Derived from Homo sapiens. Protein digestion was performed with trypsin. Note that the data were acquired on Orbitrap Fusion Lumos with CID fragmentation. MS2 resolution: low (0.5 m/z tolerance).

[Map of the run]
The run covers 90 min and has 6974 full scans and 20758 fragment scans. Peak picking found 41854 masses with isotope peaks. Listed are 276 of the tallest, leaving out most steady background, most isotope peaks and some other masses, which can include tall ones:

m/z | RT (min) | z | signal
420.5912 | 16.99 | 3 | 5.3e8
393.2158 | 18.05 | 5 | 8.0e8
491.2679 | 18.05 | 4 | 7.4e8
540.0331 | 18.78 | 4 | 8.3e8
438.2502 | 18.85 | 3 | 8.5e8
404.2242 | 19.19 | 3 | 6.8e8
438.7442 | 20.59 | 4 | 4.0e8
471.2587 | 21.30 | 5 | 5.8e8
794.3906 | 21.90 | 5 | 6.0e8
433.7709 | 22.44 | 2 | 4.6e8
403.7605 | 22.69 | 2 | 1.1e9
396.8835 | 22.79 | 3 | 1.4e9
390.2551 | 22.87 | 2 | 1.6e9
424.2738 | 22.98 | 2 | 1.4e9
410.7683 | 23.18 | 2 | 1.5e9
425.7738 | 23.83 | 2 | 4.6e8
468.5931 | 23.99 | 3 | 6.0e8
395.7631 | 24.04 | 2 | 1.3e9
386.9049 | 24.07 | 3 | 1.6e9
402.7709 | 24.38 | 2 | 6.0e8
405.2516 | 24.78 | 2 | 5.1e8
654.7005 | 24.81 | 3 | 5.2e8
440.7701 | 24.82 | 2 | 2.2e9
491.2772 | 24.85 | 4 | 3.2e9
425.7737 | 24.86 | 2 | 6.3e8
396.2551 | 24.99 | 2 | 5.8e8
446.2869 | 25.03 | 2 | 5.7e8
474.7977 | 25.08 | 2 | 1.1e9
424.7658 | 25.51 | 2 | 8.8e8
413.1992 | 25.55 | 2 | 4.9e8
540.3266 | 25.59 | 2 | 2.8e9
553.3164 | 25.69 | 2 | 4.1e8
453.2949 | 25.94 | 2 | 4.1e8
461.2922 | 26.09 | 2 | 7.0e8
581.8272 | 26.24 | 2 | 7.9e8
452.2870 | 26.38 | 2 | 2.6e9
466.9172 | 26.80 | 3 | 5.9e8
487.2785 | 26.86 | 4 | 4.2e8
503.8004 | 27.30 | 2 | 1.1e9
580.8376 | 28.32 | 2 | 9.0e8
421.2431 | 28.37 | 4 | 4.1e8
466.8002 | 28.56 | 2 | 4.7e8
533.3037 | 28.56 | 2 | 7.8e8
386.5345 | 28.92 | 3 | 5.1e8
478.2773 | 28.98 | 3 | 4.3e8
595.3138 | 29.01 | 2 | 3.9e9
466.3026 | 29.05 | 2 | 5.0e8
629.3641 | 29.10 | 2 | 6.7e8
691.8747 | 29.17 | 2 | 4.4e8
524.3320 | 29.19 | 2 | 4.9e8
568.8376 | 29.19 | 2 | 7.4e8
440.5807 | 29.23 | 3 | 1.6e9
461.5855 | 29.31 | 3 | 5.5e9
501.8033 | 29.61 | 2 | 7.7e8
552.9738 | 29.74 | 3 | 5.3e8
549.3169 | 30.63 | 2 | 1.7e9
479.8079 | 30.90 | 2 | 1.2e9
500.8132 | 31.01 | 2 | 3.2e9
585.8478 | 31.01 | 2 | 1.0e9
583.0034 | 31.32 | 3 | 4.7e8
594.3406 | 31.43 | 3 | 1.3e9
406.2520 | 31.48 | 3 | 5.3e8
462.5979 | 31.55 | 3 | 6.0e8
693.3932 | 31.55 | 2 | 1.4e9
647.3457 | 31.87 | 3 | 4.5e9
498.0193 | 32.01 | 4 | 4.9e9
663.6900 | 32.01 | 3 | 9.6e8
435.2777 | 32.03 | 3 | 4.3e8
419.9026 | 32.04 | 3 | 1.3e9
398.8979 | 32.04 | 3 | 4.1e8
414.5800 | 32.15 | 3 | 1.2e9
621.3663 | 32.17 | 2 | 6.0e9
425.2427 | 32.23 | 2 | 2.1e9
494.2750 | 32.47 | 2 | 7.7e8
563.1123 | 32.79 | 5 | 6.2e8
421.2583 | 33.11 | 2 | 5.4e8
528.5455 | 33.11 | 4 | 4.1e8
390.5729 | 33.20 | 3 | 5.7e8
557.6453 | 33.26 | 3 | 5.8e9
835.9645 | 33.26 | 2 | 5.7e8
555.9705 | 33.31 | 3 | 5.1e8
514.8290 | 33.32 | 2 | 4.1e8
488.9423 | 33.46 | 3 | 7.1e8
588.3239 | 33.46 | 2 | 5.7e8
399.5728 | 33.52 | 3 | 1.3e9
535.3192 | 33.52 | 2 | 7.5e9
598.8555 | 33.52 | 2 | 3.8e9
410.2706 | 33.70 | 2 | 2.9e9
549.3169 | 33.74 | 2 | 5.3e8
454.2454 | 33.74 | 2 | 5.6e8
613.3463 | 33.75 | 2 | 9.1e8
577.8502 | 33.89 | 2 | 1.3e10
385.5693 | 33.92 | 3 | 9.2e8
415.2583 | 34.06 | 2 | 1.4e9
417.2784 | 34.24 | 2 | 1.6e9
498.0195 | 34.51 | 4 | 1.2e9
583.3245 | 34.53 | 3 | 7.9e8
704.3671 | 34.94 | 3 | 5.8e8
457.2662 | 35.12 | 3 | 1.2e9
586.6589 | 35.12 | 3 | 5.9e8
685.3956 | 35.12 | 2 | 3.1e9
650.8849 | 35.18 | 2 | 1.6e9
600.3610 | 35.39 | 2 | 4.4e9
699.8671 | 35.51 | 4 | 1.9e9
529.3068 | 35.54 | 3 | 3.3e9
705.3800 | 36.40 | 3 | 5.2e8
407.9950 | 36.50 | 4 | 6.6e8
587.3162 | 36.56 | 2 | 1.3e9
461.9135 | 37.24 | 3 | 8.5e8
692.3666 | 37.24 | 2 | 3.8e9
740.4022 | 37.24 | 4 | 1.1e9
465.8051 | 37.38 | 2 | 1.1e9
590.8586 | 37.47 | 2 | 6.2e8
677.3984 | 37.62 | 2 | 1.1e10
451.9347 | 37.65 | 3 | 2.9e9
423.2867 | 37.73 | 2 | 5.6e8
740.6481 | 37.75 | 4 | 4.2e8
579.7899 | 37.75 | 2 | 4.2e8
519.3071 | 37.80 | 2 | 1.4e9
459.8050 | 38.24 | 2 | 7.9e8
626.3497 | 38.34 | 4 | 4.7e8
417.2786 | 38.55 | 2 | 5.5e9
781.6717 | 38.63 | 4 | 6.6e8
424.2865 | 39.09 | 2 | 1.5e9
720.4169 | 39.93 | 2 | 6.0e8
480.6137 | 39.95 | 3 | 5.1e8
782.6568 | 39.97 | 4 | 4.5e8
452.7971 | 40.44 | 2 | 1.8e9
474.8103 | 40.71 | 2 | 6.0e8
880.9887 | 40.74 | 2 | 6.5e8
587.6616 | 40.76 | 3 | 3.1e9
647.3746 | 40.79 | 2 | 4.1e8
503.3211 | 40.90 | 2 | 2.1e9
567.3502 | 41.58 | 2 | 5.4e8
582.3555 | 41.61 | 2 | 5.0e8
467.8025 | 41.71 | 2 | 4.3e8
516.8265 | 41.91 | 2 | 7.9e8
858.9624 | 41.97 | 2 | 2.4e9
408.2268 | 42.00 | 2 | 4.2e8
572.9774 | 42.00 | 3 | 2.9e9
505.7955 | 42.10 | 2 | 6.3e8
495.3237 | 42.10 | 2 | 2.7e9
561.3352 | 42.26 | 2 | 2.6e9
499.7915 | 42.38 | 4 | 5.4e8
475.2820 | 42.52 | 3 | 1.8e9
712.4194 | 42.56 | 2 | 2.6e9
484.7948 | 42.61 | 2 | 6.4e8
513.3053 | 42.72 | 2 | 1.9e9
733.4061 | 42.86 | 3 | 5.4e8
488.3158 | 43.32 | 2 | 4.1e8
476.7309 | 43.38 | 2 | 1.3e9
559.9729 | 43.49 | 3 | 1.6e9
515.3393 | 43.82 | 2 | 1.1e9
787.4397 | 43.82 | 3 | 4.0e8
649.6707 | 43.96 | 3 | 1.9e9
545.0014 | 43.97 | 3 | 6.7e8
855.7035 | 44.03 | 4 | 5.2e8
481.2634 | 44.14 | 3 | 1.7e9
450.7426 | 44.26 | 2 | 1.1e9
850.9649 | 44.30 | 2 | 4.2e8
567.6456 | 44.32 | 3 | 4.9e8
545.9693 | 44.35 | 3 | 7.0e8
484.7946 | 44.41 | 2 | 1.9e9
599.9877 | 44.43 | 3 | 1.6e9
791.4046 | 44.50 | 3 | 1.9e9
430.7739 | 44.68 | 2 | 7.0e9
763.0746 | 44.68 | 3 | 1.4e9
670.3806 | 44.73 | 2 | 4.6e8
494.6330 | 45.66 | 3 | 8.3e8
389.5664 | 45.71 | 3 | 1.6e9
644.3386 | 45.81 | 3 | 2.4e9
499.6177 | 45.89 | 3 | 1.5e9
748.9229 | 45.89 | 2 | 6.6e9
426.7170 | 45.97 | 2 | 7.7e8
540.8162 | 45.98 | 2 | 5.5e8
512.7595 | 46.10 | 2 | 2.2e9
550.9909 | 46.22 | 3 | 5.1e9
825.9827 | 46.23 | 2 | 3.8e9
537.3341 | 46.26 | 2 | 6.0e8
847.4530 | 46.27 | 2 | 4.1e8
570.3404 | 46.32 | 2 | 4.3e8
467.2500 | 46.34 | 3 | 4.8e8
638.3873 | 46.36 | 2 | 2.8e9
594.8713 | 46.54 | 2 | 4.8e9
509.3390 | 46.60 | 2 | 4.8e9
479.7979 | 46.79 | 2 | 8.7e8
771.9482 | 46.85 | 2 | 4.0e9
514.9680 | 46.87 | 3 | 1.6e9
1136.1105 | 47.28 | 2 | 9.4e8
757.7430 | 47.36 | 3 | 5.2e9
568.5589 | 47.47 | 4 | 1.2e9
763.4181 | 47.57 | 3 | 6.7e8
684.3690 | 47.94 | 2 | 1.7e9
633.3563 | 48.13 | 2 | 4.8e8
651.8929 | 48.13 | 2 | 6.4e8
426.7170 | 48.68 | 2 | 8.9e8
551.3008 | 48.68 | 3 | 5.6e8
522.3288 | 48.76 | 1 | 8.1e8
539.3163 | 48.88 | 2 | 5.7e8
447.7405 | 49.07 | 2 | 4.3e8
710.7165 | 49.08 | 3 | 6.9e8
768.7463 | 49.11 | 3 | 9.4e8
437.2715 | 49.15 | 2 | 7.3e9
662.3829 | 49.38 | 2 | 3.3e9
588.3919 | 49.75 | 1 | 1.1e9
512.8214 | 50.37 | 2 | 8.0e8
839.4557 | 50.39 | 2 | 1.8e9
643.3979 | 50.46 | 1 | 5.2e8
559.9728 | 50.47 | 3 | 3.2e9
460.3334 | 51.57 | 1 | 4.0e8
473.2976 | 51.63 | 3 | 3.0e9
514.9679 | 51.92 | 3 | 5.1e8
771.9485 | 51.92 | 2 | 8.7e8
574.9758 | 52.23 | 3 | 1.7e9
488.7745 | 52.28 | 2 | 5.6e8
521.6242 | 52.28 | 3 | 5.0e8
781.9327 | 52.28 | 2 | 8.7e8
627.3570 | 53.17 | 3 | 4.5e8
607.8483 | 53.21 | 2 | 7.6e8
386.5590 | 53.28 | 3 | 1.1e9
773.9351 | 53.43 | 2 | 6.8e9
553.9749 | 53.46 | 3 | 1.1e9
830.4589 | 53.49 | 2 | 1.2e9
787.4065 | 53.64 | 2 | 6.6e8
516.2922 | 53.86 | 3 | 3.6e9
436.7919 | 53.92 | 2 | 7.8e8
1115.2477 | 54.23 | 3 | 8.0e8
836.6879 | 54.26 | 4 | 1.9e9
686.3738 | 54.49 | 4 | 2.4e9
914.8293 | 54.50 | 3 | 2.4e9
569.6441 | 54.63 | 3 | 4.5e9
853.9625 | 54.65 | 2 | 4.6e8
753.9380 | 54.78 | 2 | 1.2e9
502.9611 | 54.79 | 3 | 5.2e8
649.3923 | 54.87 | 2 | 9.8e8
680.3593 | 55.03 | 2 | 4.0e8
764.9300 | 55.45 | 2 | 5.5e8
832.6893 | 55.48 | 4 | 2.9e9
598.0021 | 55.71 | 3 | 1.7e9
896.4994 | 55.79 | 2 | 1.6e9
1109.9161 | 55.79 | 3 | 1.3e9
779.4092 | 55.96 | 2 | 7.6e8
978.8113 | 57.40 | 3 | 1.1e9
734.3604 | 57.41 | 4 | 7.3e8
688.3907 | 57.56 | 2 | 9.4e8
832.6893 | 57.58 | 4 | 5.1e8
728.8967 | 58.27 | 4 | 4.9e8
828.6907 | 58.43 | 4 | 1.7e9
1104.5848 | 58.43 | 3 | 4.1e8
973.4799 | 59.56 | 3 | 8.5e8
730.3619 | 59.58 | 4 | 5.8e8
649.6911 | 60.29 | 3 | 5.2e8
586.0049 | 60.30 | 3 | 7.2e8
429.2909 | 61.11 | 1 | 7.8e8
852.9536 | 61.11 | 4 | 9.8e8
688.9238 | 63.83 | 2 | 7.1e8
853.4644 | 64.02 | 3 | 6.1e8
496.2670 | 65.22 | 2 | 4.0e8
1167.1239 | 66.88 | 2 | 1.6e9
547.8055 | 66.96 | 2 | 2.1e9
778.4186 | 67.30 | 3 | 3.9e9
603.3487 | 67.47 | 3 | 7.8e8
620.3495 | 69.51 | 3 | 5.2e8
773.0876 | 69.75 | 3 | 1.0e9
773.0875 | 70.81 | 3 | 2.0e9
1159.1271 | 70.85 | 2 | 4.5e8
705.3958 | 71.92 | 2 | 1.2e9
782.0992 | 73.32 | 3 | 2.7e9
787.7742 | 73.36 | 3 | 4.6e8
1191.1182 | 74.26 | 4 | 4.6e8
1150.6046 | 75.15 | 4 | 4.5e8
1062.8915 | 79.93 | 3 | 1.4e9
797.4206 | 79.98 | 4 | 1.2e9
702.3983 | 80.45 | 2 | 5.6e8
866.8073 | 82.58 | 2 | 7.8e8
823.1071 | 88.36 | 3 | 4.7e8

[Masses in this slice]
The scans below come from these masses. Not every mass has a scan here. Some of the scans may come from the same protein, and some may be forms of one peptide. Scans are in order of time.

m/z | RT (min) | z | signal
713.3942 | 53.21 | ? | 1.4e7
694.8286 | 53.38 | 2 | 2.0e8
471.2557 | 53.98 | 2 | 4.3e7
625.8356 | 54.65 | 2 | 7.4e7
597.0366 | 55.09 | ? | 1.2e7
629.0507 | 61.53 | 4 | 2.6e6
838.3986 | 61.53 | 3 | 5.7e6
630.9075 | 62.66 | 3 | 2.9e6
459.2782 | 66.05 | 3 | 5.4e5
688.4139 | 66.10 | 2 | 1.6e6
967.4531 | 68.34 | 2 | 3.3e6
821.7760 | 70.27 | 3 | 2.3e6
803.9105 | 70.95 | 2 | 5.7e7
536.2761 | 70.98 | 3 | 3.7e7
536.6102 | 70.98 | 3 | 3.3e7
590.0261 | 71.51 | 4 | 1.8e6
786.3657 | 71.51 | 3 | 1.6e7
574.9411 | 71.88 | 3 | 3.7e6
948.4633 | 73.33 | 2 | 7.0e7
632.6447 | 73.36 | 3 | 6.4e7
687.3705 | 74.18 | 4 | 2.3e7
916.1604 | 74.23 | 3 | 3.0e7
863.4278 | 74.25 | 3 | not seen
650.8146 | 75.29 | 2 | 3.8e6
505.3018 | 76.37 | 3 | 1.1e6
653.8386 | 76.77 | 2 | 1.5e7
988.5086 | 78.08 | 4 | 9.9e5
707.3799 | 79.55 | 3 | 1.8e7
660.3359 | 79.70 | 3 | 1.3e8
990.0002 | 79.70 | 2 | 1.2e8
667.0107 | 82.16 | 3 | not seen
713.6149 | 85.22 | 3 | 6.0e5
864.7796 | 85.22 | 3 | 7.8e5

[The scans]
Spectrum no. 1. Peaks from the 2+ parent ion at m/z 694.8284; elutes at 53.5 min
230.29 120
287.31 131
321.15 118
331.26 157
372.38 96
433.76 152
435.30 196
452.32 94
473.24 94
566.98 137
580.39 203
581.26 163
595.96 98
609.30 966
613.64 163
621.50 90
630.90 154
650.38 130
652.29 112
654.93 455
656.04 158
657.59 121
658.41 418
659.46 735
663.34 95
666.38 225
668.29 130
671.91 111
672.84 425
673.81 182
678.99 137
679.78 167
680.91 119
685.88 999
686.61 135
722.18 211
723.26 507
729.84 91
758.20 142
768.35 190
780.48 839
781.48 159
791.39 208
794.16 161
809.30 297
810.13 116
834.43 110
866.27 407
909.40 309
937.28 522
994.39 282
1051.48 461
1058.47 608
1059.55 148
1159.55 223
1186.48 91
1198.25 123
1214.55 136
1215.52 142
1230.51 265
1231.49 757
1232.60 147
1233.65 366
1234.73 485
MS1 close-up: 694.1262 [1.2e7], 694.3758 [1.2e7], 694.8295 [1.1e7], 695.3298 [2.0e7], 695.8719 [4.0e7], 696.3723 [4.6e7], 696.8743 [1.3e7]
Best hit: (tmt)-TC(mmts)ESLGAGGYR
Certainty: high
Runners-up: none in contention
Interpreted peaks: 321.15 is y2-NH3, 331.26 is b1, 452.32 is y4 or a2, 580.39 is y6, 609.30 is b3, 668.29 is a4, 685.88 is prec-H2O^2, 780.48 is y8, 781.48 is y8 isotope, 791.39 is b5-H2O, 809.30 is b5, 810.13 is b5 isotope, 866.27 is b6, 909.40 is y9, 937.28 is b7, 994.39 is b8, 1051.48 is b9, 1058.47 is y10, 1059.55 is y10 isotope, 1214.55 is b10

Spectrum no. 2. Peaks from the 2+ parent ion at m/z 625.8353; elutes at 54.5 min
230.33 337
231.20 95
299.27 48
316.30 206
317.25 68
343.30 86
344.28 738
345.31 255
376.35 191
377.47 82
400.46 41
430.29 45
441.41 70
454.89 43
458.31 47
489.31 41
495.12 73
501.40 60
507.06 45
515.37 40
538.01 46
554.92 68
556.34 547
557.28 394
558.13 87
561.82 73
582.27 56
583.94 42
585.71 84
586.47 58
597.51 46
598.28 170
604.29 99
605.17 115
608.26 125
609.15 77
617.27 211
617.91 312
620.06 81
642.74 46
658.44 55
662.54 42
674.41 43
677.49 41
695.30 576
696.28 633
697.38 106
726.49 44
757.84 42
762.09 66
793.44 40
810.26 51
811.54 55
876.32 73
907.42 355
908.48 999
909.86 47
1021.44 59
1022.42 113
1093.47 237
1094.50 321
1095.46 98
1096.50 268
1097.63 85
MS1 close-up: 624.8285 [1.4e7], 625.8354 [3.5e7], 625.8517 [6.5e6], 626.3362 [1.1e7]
Best hit: (tmt)-NPDGC(mmts)LK(tmt)
Certainty: fairly high
Runners-up: none in contention
Interpreted peaks: 316.30 is a1, 344.28 is b1, 376.35 is y1, 441.41 is b2, 489.31 is y2, 556.34 is b3, 695.30 is y4, 793.44 is y5-NH3, 907.42 is y6

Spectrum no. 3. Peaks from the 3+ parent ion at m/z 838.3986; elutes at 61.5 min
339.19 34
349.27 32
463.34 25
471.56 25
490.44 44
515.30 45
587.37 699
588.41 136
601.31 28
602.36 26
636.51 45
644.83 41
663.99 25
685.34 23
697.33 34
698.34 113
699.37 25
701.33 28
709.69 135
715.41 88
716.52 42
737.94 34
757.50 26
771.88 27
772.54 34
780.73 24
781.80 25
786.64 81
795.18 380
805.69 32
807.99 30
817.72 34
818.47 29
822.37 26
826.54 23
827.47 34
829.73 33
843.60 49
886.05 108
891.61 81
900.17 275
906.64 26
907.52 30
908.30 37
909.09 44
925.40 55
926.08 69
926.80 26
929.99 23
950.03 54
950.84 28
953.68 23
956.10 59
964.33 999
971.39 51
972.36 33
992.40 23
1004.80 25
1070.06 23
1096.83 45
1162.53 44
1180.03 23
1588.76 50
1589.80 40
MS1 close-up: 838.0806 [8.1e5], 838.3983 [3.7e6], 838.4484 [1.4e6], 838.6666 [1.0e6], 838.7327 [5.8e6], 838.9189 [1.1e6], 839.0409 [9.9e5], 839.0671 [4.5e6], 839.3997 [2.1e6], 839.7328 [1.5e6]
Best hit: (tmt)-RC(mmts)ESC(mmts)APGYEGNPIQPGGK(tmt)
Certainty: high
Runners-up: none in contention
Interpreted peaks: 463.34 is y7^2, 490.44 is y3, 587.37 is y4, 588.41 is y4 isotope, 644.83 is b9^2, 698.34 is y5-NH3, 699.37 is y5-NH3 isotope, 709.69 is b10^2, 715.41 is y5, 716.52 is y5 isotope, 737.94 is b11^2, 771.88 is y13^2, 786.64 is b12-NH3^2, 795.18 is b12^2, 843.60 is b13^2, 900.17 is b14^2 or b5, 907.52 is y7-H2O, 964.33 is b15^2, 971.39 is b6, 972.36 is b6 isotope, 1096.83 is y9, 1588.76 is b12, 1589.80 is b12 isotope

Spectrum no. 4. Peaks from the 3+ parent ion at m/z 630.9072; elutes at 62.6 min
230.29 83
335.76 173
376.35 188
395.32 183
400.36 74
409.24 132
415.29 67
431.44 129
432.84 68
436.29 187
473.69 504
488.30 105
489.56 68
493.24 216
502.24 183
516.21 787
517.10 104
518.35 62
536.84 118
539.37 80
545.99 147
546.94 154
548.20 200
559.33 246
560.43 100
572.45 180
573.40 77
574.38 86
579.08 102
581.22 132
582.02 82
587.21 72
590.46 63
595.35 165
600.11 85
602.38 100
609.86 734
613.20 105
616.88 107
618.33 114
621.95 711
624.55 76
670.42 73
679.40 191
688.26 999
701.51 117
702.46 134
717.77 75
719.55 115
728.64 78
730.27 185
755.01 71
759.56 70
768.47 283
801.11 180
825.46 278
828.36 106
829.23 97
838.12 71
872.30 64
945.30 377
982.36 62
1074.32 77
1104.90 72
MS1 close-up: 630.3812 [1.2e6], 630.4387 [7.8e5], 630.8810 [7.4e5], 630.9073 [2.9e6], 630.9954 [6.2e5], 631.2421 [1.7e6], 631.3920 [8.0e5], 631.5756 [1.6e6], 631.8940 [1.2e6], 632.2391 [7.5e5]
Best hit: (tmt)-C(mmts)HPGFEGSAC(mmts)QC(mmts)ER
Certainty: high
Runners-up: none in contention
Interpreted peaks: 335.76 is b4^2, 409.24 is b5^2, 488.30 is a2, 493.24 is b7-H2O^2, 502.24 is b7^2, 516.21 is b2, 517.10 is b2 isotope, 536.84 is b8-H2O^2, 545.99 is b8^2, 572.45 is b9-H2O^2, 581.22 is y4, 595.35 is b3-H2O, 602.38 is y10-H2O^2, 613.20 is b3, 670.42 is b4, 679.40 is y12-H2O^2, 688.26 is y12^2, 730.27 is y5, 801.11 is y6, 945.30 is y8, 1074.32 is y9

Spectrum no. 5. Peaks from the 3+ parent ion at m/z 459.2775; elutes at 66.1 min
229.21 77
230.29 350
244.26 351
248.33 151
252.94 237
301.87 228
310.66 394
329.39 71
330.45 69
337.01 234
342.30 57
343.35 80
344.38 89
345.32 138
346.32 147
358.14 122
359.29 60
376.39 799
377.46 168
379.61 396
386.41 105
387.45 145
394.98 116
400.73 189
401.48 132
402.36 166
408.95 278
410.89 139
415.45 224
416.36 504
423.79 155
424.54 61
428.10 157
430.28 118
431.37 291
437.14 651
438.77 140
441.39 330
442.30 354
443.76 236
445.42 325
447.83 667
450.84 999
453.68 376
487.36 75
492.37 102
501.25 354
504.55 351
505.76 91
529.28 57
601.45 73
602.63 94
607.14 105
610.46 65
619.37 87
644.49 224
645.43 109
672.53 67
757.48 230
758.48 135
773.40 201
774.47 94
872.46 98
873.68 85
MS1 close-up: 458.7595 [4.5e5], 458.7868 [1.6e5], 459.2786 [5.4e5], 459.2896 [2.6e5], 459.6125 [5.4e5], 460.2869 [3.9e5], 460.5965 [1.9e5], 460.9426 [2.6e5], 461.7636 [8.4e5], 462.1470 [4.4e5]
Best hit: (tmt)-VLSDLDQK(tmt)
Certainty: high
Runners-up: none in contention
Interpreted peaks: 252.94 is y2^2, 329.39 is b1, 376.39 is y1, 377.46 is y1 isotope, 379.61 is b5^2, 437.14 is b6^2, 442.30 is b2, 453.68 is prec-H2O^3, 487.36 is y2-NH3, 504.55 is y2, 529.28 is b3, 601.45 is y3-H2O, 619.37 is y3, 644.49 is b4, 645.43 is b4 isotope, 757.48 is b5, 758.48 is b5 isotope, 872.46 is b6

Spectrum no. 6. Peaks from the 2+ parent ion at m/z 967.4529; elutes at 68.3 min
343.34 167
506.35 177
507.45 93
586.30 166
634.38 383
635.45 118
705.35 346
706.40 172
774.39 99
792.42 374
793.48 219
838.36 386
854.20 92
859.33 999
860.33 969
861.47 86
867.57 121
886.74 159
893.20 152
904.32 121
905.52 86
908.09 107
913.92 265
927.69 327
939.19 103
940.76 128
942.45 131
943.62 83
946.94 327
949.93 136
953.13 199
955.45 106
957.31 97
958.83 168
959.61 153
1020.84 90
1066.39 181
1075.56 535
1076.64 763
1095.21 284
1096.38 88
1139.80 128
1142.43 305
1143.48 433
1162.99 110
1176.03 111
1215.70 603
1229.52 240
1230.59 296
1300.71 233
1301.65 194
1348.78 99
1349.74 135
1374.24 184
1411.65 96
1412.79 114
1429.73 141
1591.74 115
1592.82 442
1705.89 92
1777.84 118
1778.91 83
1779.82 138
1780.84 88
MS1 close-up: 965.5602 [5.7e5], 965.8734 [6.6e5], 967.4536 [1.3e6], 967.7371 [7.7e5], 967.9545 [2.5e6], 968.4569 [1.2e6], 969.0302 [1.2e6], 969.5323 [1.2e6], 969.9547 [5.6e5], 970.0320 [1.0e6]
Best hit: (tmt)-LYQASPADSGEYVC(mmts)R
Certainty: high
Runners-up: none in contention
Interpreted peaks: 343.34 is b1, 506.35 is b2, 586.30 is y4, 634.38 is b3, 635.45 is b3 isotope, 705.35 is b4, 706.40 is b4 isotope, 774.39 is b5-H2O, 792.42 is b5, 793.48 is b5 isotope, 859.33 is y7, 942.45 is b7-H2O, 943.62 is b7-H2O isotope, 957.31 is y8-NH3, 1075.56 is b8, 1142.43 is y10, 1229.52 is y11, 1348.78 is b11, 1411.65 is y13-NH3, 1591.74 is y14, 1592.82 is b13-H2O

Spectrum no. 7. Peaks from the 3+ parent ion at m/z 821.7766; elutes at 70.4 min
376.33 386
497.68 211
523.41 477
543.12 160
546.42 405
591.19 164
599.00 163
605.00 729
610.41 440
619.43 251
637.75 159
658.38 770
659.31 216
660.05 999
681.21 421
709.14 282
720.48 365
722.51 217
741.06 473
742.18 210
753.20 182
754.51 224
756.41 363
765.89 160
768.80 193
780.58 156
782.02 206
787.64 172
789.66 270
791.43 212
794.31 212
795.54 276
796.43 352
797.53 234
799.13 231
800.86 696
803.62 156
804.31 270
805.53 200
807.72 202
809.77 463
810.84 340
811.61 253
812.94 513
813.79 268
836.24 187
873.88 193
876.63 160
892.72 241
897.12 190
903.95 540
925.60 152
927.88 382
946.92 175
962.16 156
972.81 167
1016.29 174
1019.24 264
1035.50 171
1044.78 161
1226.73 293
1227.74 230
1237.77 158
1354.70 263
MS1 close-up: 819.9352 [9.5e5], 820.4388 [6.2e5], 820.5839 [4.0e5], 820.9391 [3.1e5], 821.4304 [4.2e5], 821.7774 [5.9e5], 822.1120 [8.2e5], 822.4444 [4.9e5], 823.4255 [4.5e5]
Best hit: (tmt)-ISIDPPSSTVQQGQDASFK(tmt)
Certainty: high
Runners-up: none in contention
Interpreted peaks: 376.33 is y1, 523.41 is y2, 605.00 is b10-H2O^2, 610.41 is y3, 619.43 is y9^2, 658.38 is b4, 659.31 is b4 isotope, 796.43 is y5, 797.53 is y5 isotope, 903.95 is y15^2, 927.88 is b16^2, 962.16 is b17-H2O^2, 1035.50 is b18-H2O^2, 1044.78 is b18^2, 1226.73 is b10, 1227.74 is b10 isotope, 1237.77 is y9, 1354.70 is b11

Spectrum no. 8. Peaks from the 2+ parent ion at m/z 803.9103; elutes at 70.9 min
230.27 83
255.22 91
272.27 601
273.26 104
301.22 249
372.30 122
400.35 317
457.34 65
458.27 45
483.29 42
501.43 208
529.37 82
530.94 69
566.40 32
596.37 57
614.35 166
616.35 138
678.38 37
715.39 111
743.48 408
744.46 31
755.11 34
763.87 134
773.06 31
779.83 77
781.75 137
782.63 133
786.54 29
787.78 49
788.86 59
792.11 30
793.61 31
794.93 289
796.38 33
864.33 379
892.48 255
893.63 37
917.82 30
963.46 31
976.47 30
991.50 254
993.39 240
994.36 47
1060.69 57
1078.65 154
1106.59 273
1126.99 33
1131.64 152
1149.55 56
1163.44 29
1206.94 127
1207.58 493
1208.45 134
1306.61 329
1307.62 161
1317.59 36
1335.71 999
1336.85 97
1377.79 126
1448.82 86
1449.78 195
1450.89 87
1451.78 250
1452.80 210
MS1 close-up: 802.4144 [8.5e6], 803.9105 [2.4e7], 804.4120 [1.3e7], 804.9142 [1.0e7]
Best hit: (tmt)-AVTLEC(mmts)VSAGEPR
Certainty: high
Runners-up: none in contention
Interpreted peaks: 255.22 is y2-NH3, 272.27 is y2, 301.22 is b1, 372.30 is a2, 400.35 is b2, 458.27 is y4, 483.29 is b3-H2O, 501.43 is b3, 529.37 is y5, 596.37 is b4-H2O, 614.35 is b4, 616.35 is y6, 715.39 is y7, 743.48 is b5, 744.46 is b5 isotope, 794.93 is prec-H2O^2, 864.33 is y8, 892.48 is b6, 893.63 is b6 isotope, 963.46 is a7, 976.47 is y9-NH3, 991.50 is b7, 993.39 is y9, 994.36 is y9 isotope, 1060.69 is b8-H2O, 1078.65 is b8, 1106.59 is y10, 1131.64 is b9-H2O, 1149.55 is b9, 1207.58 is y11, 1208.45 is y11 isotope, 1306.61 is y12, 1307.62 is y12 isotope, 1317.59 is b11-H2O, 1335.71 is b11, 1336.85 is b11 isotope

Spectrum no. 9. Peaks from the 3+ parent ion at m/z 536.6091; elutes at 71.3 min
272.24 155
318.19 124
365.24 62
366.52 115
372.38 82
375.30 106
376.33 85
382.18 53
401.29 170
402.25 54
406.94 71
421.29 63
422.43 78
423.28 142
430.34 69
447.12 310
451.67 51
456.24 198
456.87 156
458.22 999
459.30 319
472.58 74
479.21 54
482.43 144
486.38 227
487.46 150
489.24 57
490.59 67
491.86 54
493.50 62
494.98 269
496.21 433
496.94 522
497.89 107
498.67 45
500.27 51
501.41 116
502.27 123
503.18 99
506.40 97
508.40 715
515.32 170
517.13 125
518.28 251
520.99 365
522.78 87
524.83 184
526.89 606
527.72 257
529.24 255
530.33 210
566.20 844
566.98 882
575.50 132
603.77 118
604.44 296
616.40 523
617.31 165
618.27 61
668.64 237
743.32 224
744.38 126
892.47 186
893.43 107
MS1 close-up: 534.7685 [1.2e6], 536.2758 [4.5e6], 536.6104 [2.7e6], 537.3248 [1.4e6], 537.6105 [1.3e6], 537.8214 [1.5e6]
Best hit: (tmt)-AVTLEC(mmts)VSAGEPR isolated at M+1
Certainty: high
Runners-up: none in contention
Interpreted peaks: 272.24 is y2, 372.38 is a2 or b5^2, 382.18 is b2-H2O, 401.29 is y3, 402.25 is y3 isotope, 447.12 is b6^2, 458.22 is y4, 459.30 is y4 isotope, 496.21 is b7^2, 501.41 is b3, 529.24 is y5, 566.20 is b9-H2O^2, 575.50 is b9^2, 603.77 is b10^2, 604.44 is y11^2, 616.40 is y6, 617.31 is y6 isotope, 668.64 is b11^2, 743.32 is b5, 744.38 is b5 isotope, 892.47 is b6, 893.43 is b6 isotope

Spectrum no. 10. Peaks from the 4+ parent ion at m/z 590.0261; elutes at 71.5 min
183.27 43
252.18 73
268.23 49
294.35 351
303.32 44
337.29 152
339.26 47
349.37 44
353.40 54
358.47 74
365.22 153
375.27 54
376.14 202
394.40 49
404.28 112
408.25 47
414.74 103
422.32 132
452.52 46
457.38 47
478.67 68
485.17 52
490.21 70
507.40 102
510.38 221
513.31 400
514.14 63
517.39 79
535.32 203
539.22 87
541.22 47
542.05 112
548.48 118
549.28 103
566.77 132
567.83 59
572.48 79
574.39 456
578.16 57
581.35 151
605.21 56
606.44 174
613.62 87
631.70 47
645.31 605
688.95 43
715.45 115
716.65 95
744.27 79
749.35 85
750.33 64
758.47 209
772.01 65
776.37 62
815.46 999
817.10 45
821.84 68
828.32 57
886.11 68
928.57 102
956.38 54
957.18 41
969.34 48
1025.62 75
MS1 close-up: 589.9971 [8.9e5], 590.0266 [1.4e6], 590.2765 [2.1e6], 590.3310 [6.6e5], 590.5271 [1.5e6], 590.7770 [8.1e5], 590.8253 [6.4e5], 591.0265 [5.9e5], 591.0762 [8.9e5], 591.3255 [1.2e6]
Against scan 3, this peptide measures about 156.10 Da lighter. Recurring here: scan 3's y5 and y13^2. Shifted by that mass, divided by the ion's charge: scan 3's b6 to 815.46 (b5 here), b9^2 to 566.77 (b8^2 here), b15^2 to 886.11 (b14^2 here).
Best hit: (tmt)-C(mmts)ESC(mmts)APGYEGNPIQPGGK(tmt)
Certainty: high
Runners-up: none in contention
Interpreted peaks: 294.35 is y4^2, 376.14 is y1, 414.74 is y6^2, 566.77 is b8^2, 613.62 is y10^2, 715.45 is y5, 744.27 is b4, 772.01 is y13^2, 815.46 is b5, 821.84 is b13^2, 886.11 is b14^2, 969.34 is b7

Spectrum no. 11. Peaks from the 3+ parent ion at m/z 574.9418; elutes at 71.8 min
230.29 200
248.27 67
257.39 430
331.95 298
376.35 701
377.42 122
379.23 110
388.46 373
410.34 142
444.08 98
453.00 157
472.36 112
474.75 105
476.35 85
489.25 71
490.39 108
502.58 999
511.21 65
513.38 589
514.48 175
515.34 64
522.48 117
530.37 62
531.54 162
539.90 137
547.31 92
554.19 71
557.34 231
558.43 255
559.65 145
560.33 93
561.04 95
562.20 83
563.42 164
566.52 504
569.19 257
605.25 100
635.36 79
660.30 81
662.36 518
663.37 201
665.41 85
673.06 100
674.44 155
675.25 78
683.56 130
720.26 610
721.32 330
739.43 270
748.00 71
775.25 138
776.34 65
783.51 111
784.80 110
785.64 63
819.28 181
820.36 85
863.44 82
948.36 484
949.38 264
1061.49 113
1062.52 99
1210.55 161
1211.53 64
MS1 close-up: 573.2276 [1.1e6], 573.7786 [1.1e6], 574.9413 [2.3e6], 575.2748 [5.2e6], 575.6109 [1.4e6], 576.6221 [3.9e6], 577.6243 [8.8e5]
Best hit: (tmt)-C(mmts)PEDVELC(mmts)HK(tmt)
Certainty: high
Runners-up: none in contention
Interpreted peaks: 257.39 is y2^2, 376.35 is y1, 377.42 is y1 isotope, 379.23 is b1, 388.46 is y4^2, 410.34 is b5^2, 453.00 is y5^2, 474.75 is b6^2, 476.35 is b2, 502.58 is y6^2, 513.38 is y2, 514.48 is y2 isotope, 522.48 is b7-H2O^2, 531.54 is b7^2, 569.19 is prec-H2O^3, 605.25 is b3, 662.36 is y3, 663.37 is y3 isotope, 665.41 is b9-H2O^2, 673.06 is y9^2, 674.44 is b9^2, 720.26 is b4, 721.32 is b4 isotope, 819.28 is b5, 820.36 is b5 isotope, 948.36 is b6, 949.38 is b6 isotope, 1061.49 is b7, 1210.55 is b8, 1211.53 is b8 isotope

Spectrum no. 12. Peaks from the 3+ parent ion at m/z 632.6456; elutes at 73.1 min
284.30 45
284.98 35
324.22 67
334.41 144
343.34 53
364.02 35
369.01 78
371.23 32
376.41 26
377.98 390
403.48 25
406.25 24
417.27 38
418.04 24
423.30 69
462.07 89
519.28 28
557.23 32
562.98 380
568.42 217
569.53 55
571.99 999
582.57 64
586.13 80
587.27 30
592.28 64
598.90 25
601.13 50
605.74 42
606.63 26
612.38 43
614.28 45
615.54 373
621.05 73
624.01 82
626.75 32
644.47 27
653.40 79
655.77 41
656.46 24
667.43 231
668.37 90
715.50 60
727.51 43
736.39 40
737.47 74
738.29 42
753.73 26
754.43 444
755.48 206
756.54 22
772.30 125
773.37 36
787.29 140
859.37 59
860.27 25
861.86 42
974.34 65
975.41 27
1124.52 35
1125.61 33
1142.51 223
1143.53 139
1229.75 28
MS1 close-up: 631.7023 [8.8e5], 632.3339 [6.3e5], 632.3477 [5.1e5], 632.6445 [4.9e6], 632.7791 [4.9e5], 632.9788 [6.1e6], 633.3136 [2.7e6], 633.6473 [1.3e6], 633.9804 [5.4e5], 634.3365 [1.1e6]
Best hit: (tmt)-LPQVSPADSGEYVC(mmts)R
Certainty: high
Runners-up: none in contention
Interpreted peaks: 324.22 is y2, 334.41 is b4^2, 343.34 is b1, 377.98 is b5^2, 462.07 is b7^2, 562.98 is b9^2, 568.42 is b3, 569.53 is b3 isotope, 571.99 is y10^2, 586.13 is y4, 587.27 is y4 isotope, 615.54 is y11^2, 667.43 is b4, 668.37 is b4 isotope, 754.43 is b5, 755.48 is b5 isotope, 772.30 is y6, 773.37 is y6 isotope, 787.29 is b13^2, 859.37 is y7, 860.27 is y7 isotope, 974.34 is y8, 975.41 is y8 isotope, 1142.51 is y10, 1143.53 is y10 isotope

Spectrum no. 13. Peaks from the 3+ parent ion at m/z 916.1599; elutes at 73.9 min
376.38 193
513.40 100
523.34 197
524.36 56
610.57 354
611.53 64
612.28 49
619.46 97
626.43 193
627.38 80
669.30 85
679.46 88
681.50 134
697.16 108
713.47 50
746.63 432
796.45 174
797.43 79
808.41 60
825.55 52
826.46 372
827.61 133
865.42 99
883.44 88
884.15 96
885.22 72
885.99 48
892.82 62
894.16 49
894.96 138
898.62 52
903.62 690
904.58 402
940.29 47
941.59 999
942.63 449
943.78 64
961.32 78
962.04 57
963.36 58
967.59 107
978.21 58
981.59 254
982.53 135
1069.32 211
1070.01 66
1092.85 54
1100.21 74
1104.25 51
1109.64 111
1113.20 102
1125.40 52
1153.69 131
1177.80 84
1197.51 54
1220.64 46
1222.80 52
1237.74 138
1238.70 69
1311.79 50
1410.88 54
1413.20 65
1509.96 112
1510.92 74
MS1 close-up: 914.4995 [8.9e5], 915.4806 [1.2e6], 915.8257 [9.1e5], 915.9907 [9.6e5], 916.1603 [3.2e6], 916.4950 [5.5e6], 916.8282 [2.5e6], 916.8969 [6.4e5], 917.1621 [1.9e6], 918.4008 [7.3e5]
Relative to scan 7, this peptide measures about 283.15 Da heavier. Recurring here: scan 7's y1, y2, y3, y5, y9, y9^2 and y15^2. Moved by the same mass, divided by the ion's charge: that scan's b4 to 941.59 (b7 here), b10 to 1509.96 (b13 here), b16^2 to 1069.32 (b19^2 here).
Best hit: (tmt)-SPVISIDPPSSTVQQGQDASFK(tmt)
Certainty: high
Runners-up: none in contention
Interpreted peaks: 376.38 is y1, 513.40 is b3, 523.34 is y2, 524.36 is y2 isotope, 610.57 is y3, 611.53 is y3 isotope, 619.46 is y9^2, 626.43 is b4, 627.38 is b4 isotope, 681.50 is y4, 697.16 is b12-H2O^2, 713.47 is b5, 746.63 is b13-H2O^2, 796.45 is y5, 797.43 is y5 isotope, 826.46 is b6, 827.61 is b6 isotope, 883.44 is b15^2, 903.62 is y15^2, 941.59 is b7, 942.63 is b7 isotope, 961.32 is y16^2, 981.59 is y7, 982.53 is y7 isotope, 1069.32 is b19^2, 1109.64 is y8, 1220.64 is y9-NH3, 1222.80 is b10, 1237.74 is y9, 1238.70 is y9 isotope, 1410.88 is b12, 1509.96 is b13, 1510.92 is b13 isotope

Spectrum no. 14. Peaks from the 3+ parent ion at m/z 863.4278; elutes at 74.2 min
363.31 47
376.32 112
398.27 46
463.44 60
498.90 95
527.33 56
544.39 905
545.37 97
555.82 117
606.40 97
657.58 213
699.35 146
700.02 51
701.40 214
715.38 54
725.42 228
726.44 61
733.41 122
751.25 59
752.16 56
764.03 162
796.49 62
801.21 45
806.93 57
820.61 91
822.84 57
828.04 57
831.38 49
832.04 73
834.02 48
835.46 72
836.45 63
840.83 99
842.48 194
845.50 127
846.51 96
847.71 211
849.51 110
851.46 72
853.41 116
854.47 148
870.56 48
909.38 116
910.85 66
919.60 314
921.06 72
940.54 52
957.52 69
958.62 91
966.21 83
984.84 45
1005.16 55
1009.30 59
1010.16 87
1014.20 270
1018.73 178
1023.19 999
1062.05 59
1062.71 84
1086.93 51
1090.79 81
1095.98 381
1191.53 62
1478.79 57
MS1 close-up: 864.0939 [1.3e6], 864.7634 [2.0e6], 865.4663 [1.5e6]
Best hit: C(mmts)SATGSPTPTLEWTGGPGGQLPAK(tmt)
Certainty: high
Runners-up: none in contention
Interpreted peaks: 376.32 is y1, 498.90 is y8^2, 544.39 is y3, 545.37 is y3 isotope, 555.82 is y10^2, 606.40 is y11^2, 657.58 is y4, 699.35 is y12^2, 733.41 is b8-H2O, 751.25 is b8, 764.03 is y13^2, 820.61 is y14^2, 842.48 is y6, 845.50 is b17^2, 919.60 is y16^2, 957.52 is b20-H2O^2, 1014.20 is b21-H2O^2, 1018.73 is y18^2, 1023.19 is b21^2, 1062.05 is y19^2, 1090.79 is y20^2, 1191.53 is b12, 1478.79 is b14

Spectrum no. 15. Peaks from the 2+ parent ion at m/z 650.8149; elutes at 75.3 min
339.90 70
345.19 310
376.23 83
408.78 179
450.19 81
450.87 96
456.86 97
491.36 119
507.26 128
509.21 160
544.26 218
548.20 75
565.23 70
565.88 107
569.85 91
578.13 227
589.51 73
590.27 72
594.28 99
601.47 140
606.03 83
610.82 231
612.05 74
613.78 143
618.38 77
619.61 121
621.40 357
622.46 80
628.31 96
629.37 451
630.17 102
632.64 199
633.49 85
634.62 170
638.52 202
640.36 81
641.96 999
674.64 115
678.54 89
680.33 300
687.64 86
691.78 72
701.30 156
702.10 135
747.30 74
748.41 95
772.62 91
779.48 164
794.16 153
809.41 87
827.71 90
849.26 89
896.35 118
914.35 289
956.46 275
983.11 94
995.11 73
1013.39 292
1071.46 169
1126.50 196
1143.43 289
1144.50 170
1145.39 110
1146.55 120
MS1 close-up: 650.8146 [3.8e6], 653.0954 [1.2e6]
Best hit: (tmt)-DFEGC(mmts)SVLR
Certainty: high
Runners-up: none in contention
Interpreted peaks: 345.19 is b1, 621.40 is b3, 622.46 is b3 isotope, 641.96 is prec-H2O^2, 680.33 is y6, 809.41 is y7, 896.35 is b6-H2O, 914.35 is b6, 956.46 is y8, 1013.39 is b7, 1126.50 is b8

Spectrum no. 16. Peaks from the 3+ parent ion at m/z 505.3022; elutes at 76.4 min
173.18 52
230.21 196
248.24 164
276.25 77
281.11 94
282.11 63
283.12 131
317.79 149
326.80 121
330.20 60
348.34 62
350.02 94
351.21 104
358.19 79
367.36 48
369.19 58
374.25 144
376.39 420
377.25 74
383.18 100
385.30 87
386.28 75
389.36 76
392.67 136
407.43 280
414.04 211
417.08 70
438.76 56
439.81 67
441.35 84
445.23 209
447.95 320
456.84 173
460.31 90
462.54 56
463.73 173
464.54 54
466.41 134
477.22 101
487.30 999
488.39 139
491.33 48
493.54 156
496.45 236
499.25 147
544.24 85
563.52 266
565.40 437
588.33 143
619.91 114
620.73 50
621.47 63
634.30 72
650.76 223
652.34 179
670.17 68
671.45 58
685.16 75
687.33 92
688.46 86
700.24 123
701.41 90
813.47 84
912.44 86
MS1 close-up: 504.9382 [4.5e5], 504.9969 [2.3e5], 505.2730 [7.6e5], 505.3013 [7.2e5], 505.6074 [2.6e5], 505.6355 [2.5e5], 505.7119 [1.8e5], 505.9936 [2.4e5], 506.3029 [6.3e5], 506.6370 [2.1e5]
Best hit: (tmt)-QADGVLLQAITR
Certainty: high
Runners-up: none in contention
Interpreted peaks: 276.25 is y2, 330.20 is a1, 351.21 is y6^2, 358.19 is b1, 389.36 is y3, 407.43 is b6^2, 460.31 is y4, 463.73 is b7^2, 544.24 is b3, 563.52 is b9^2, 588.33 is y5, 619.91 is b10^2, 700.24 is b5, 813.47 is b6

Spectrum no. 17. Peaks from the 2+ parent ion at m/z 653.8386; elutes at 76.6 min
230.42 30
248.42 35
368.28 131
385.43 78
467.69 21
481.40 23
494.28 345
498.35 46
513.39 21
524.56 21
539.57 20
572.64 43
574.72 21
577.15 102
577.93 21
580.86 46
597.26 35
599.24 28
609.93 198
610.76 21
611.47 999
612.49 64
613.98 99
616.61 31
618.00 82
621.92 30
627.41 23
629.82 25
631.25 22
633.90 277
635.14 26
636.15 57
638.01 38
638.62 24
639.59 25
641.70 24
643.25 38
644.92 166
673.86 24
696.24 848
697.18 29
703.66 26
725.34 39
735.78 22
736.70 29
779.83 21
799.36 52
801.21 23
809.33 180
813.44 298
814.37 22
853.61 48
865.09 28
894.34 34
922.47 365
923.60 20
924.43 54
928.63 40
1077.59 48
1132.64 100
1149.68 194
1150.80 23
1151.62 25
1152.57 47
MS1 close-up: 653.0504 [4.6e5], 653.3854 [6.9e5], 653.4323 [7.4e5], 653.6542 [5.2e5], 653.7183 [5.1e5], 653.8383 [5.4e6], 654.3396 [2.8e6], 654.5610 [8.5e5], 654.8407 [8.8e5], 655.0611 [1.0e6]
Best hit: (tmt)-C(mmts)DSDILPLR
Certainty: high
Runners-up: none in contention
Interpreted peaks: 368.28 is y3-NH3, 481.40 is y4-NH3, 494.28 is b2, 498.35 is y4, 611.47 is y5, 612.49 is y5 isotope, 644.92 is prec-H2O^2, 696.24 is b4, 697.18 is b4 isotope, 809.33 is b5, 813.44 is y7, 814.37 is y7 isotope, 922.47 is b6, 923.60 is b6 isotope, 928.63 is y8, 1132.64 is b8

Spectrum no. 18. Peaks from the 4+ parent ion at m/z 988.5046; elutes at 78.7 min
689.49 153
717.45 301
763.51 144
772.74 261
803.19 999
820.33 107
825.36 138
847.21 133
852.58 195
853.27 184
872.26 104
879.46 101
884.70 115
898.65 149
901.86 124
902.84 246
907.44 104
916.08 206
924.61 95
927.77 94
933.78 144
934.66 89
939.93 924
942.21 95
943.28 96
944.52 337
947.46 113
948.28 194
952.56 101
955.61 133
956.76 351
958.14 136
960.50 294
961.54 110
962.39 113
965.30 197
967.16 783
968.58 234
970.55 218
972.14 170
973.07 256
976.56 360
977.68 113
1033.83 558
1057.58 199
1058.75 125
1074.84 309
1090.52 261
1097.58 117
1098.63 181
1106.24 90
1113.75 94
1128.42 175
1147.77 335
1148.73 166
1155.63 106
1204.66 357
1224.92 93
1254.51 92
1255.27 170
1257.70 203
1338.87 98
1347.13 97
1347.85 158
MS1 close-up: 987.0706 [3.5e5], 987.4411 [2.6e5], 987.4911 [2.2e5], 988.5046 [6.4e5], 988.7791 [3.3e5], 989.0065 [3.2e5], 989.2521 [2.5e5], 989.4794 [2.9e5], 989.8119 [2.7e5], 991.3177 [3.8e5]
Best hit: (tmt)-IEPSSSQVAEGQTLDLNC(mmts)VVPGQSHAQVTWHK(tmt) isolated at M+1
Certainty: fairly high
Runners-up: none in contention
Interpreted peaks: 803.19 is y19^3 or y12^2, 943.28 is b16^2, 976.56 is y15^2, 1033.83 is y16^2, 1057.58 is b8, 1058.75 is b8 isotope, 1074.84 is b18^2, 1098.63 is y7, 1147.77 is y18^2, 1257.70 is b10, 1347.13 is y22^2

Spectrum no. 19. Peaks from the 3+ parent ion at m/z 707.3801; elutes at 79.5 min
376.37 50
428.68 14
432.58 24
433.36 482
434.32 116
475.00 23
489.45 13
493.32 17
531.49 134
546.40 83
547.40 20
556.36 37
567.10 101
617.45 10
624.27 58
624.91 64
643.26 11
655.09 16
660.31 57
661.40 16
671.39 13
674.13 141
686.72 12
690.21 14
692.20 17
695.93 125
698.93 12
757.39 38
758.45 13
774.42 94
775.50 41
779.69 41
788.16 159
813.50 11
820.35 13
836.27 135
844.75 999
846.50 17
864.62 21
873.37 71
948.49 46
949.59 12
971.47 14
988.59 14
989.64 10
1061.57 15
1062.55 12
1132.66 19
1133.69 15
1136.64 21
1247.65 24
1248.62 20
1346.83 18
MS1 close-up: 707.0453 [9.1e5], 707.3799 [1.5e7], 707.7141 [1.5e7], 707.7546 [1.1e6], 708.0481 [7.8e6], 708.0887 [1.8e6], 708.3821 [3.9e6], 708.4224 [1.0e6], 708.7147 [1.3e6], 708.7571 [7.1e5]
Best hit: (tmt)-QVVDC(mmts)QLADVNNIGK(tmt)
Certainty: high
Runners-up: none in contention
Interpreted peaks: 376.37 is y1, 433.36 is y2, 434.32 is y2 isotope, 531.49 is b7^2, 546.40 is y3, 547.40 is y3 isotope, 556.36 is b3, 567.10 is b8^2, 624.27 is b9^2, 660.31 is y4, 661.40 is y4 isotope, 674.13 is b10^2, 757.39 is y5-NH3, 758.45 is y5-NH3 isotope, 774.42 is y5, 775.50 is y5 isotope, 788.16 is b12^2, 844.75 is b13^2, 948.49 is b6, 949.59 is b6 isotope, 988.59 is y7, 989.64 is y7 isotope, 1061.57 is b7, 1062.55 is b7 isotope, 1247.65 is b9, 1248.62 is b9 isotope

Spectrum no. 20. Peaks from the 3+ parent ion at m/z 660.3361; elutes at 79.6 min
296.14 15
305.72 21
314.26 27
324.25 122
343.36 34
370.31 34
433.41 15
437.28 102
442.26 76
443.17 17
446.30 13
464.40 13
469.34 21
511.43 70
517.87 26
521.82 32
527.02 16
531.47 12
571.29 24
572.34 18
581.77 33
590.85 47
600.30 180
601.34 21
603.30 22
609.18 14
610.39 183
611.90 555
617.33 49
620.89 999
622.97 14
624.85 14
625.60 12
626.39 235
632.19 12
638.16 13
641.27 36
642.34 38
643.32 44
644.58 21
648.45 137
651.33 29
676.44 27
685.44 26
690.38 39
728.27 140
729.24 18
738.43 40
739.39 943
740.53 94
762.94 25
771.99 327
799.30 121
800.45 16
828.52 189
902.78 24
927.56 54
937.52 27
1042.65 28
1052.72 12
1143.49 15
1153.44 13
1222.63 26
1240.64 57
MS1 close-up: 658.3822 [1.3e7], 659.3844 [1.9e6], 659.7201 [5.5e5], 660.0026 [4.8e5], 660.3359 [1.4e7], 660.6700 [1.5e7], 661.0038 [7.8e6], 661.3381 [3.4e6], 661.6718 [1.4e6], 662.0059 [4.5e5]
Best hit: (tmt)-LPAVEPTDQAQYLC(mmts)R
Certainty: high
Runners-up: none in contention
Interpreted peaks: 324.25 is y2, 343.36 is b1, 437.28 is y3, 469.34 is b7^2, 511.43 is b3, 517.87 is b8-H2O^2, 521.82 is y8^2, 590.85 is b9^2, 600.30 is y4, 601.34 is y4 isotope, 610.39 is b4, 611.90 is y10-H2O^2, 620.89 is y10^2, 626.39 is b10^2, 685.44 is y11^2, 690.38 is b11^2, 728.27 is y5, 729.24 is y5 isotope, 739.39 is b5, 740.53 is b5 isotope, 762.94 is b12-H2O^2, 771.99 is b12^2, 799.30 is y6, 800.45 is y6 isotope, 828.52 is b13^2, 927.56 is y7, 937.52 is b7, 1042.65 is y8, 1222.63 is y10-H2O, 1240.64 is y10

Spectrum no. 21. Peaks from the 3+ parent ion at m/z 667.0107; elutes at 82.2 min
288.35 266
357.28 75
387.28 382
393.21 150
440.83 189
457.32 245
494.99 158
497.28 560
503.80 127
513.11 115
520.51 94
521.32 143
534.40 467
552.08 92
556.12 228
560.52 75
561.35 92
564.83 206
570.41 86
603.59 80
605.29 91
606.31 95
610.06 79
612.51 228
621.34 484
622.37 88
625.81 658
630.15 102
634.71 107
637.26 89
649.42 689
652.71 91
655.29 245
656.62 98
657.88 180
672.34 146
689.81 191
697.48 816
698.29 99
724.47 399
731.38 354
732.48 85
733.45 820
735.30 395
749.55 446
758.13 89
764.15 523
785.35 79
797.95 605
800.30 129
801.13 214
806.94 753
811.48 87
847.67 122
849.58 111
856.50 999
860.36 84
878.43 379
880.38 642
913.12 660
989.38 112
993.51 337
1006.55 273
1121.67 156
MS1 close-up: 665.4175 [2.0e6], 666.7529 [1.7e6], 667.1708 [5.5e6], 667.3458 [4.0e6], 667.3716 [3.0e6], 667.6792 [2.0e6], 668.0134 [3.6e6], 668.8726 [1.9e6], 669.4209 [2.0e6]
Best hit: (tmt)-VTATEC(mmts)IQEQSFVIR
Certainty: high
Runners-up: none in contention
Interpreted peaks: 288.35 is y2, 387.28 is y3, 497.28 is b7^2, 503.80 is y8^2, 534.40 is y4, 560.52 is y9^2, 561.35 is b8^2, 621.34 is y5, 622.37 is y5 isotope, 625.81 is b9^2, 634.71 is y10^2, 689.81 is b10^2, 724.47 is b11-H2O^2, 731.38 is b5, 732.48 is b5 isotope, 733.45 is b11^2, 749.55 is y6, 785.35 is y13^2, 797.95 is b12-H2O^2, 806.94 is b12^2, 856.50 is b13^2, 878.43 is y7, 880.38 is b6, 913.12 is b14^2, 993.51 is b7, 1006.55 is y8, 1121.67 is b8

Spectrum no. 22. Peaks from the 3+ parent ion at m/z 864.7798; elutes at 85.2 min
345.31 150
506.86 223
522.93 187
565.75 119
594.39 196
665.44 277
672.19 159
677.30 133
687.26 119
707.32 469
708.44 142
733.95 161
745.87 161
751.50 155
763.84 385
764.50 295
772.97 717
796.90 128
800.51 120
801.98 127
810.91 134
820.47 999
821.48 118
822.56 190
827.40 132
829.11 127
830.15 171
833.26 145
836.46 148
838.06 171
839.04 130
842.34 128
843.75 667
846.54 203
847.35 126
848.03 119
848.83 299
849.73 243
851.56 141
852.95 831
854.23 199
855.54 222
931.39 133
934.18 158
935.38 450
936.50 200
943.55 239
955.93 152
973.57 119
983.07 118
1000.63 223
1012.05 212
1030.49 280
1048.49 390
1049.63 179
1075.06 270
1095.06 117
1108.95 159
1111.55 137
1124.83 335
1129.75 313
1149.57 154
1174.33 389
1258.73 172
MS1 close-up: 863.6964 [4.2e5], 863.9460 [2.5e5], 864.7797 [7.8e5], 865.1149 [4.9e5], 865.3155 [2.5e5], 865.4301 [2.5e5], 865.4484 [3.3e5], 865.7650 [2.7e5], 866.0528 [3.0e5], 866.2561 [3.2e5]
Best hit: (tmt)-IESSSPTVVEGQTLDLNC(mmts)VVAR
Certainty: high
Runners-up: none in contention
Interpreted peaks: 707.32 is y6, 708.44 is y6 isotope, 763.84 is b13-H2O^2, 772.97 is b13^2, 820.47 is y7, 821.48 is y7 isotope, 931.39 is b7, 935.38 is y8, 936.50 is y8 isotope, 943.55 is b16^2, 1000.63 is b17^2, 1030.49 is b8, 1048.49 is y9, 1049.63 is y9 isotope, 1075.06 is b18^2, 1111.55 is b9-H2O, 1124.83 is b19^2, 1129.75 is b9, 1149.57 is y10, 1174.33 is b20^2, 1258.73 is b10

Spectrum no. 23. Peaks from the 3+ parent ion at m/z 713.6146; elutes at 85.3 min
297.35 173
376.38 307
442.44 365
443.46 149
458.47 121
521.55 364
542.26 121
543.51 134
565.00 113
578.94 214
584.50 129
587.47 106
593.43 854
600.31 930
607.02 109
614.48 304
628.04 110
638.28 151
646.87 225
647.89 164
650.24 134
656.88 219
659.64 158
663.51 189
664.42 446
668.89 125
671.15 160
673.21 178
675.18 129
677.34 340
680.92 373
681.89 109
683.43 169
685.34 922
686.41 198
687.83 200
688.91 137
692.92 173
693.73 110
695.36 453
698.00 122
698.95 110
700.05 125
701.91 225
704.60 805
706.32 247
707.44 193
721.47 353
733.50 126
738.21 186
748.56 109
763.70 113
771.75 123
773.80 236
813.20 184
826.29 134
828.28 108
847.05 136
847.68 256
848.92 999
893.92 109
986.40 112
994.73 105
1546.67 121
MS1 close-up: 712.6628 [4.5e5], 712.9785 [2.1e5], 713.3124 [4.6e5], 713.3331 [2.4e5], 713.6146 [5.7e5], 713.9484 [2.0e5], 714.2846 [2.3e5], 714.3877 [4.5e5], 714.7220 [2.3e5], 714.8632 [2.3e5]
Best hit: C(mmts)PPGYIGLSC(mmts)QDC(mmts)APGYTR
Certainty: fairly high
Runners-up: none in contention
Interpreted peaks: 297.35 is y5^2, 542.26 is b10^2, 593.43 is y5, 646.87 is y11^2, 664.42 is y6, 677.34 is b6, 738.21 is b13^2, 773.80 is b14^2, 813.20 is y7 or b15-H2O^2, 1546.67 is b14

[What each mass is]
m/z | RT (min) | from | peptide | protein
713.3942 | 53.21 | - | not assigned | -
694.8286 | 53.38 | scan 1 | (tmt)-TC(mmts)ESLGAGGYR | HSPG2
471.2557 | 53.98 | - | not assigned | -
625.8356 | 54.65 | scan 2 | (tmt)-NPDGC(mmts)LK(tmt) | HSPG2
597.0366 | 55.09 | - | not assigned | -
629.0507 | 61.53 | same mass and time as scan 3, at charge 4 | (tmt)-RC(mmts)ESC(mmts)APGYEGNPIQPGGK(tmt) | HSPG2
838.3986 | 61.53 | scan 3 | (tmt)-RC(mmts)ESC(mmts)APGYEGNPIQPGGK(tmt) | HSPG2
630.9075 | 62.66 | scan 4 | (tmt)-C(mmts)HPGFEGSAC(mmts)QC(mmts)ER | ITGB2
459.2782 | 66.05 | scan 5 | (tmt)-VLSDLDQK(tmt) | PTPN23
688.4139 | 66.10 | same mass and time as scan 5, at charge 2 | (tmt)-VLSDLDQK(tmt) | PTPN23
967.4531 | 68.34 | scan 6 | (tmt)-LYQASPADSGEYVC(mmts)R | HSPG2
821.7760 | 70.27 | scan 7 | (tmt)-ISIDPPSSTVQQGQDASFK(tmt) | HSPG2
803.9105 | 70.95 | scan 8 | (tmt)-AVTLEC(mmts)VSAGEPR | HSPG2
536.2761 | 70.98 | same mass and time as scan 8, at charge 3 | (tmt)-AVTLEC(mmts)VSAGEPR | HSPG2
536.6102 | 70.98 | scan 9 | (tmt)-AVTLEC(mmts)VSAGEPR isolated at M+1 | HSPG2
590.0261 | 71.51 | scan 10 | (tmt)-C(mmts)ESC(mmts)APGYEGNPIQPGGK(tmt) | HSPG2
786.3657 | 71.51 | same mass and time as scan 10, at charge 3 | (tmt)-C(mmts)ESC(mmts)APGYEGNPIQPGGK(tmt) | HSPG2
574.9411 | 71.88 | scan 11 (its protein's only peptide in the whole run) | (tmt)-C(mmts)PEDVELC(mmts)HK(tmt) | NARS2 (rests on one peptide)
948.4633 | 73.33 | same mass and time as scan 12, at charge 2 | (tmt)-LPQVSPADSGEYVC(mmts)R | HSPG2
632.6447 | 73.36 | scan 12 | (tmt)-LPQVSPADSGEYVC(mmts)R | HSPG2
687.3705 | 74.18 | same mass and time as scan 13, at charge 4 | (tmt)-SPVISIDPPSSTVQQGQDASFK(tmt) | HSPG2
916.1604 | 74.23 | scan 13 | (tmt)-SPVISIDPPSSTVQQGQDASFK(tmt) | HSPG2
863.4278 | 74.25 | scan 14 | C(mmts)SATGSPTPTLEWTGGPGGQLPAK(tmt) | HSPG2
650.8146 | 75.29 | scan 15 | (tmt)-DFEGC(mmts)SVLR | PTPN23
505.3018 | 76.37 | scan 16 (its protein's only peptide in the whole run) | (tmt)-QADGVLLQAITR | CELSR2 (rests on one peptide)
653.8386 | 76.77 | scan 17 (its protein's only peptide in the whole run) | (tmt)-C(mmts)DSDILPLR | LRRC15 (rests on one peptide)
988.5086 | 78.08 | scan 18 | (tmt)-IEPSSSQVAEGQTLDLNC(mmts)VVPGQSHAQVTWHK(tmt) isolated at M+1 | HSPG2
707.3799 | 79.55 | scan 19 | (tmt)-QVVDC(mmts)QLADVNNIGK(tmt) | LAP3
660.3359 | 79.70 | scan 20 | (tmt)-LPAVEPTDQAQYLC(mmts)R | HSPG2
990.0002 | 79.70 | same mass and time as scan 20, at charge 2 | (tmt)-LPAVEPTDQAQYLC(mmts)R | HSPG2
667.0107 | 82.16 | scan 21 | (tmt)-VTATEC(mmts)IQEQSFVIR | ITGB2
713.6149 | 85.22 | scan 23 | C(mmts)PPGYIGLSC(mmts)QDC(mmts)APGYTR | HSPG2
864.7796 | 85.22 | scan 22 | (tmt)-IESSSPTVVEGQTLDLNC(mmts)VVAR | HSPG2

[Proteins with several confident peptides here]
- Scans 1, 2, 3, 6, 7, 8, 9, 10, 12, 13, 14, 18, 20, 22 and 23: 14 peptides of Basement membrane-specific heparan sulfate proteoglycan core protein (HSPG2, P98160). These scans cover residues 850-868, 917-923, 1532-1550, 1627-1637, 1887-1910, 1920-1934, 2104-2118, 2345-2376, 2394-2408, 2634-2655, 3021-3042 and 3129-3141 of its 4391 residues.
- Scans 4 and 21: 2 peptides of Integrin beta-2 (ITGB2, P05107). These scans cover residues 415-429 and 564-577 of its 769 residues.
- Scans 5 and 15: 2 peptides of Tyrosine-protein phosphatase non-receptor type 23 (PTPN23, Q9H3S7). These scans cover residues 61-69 and 643-650 of its 1636 residues.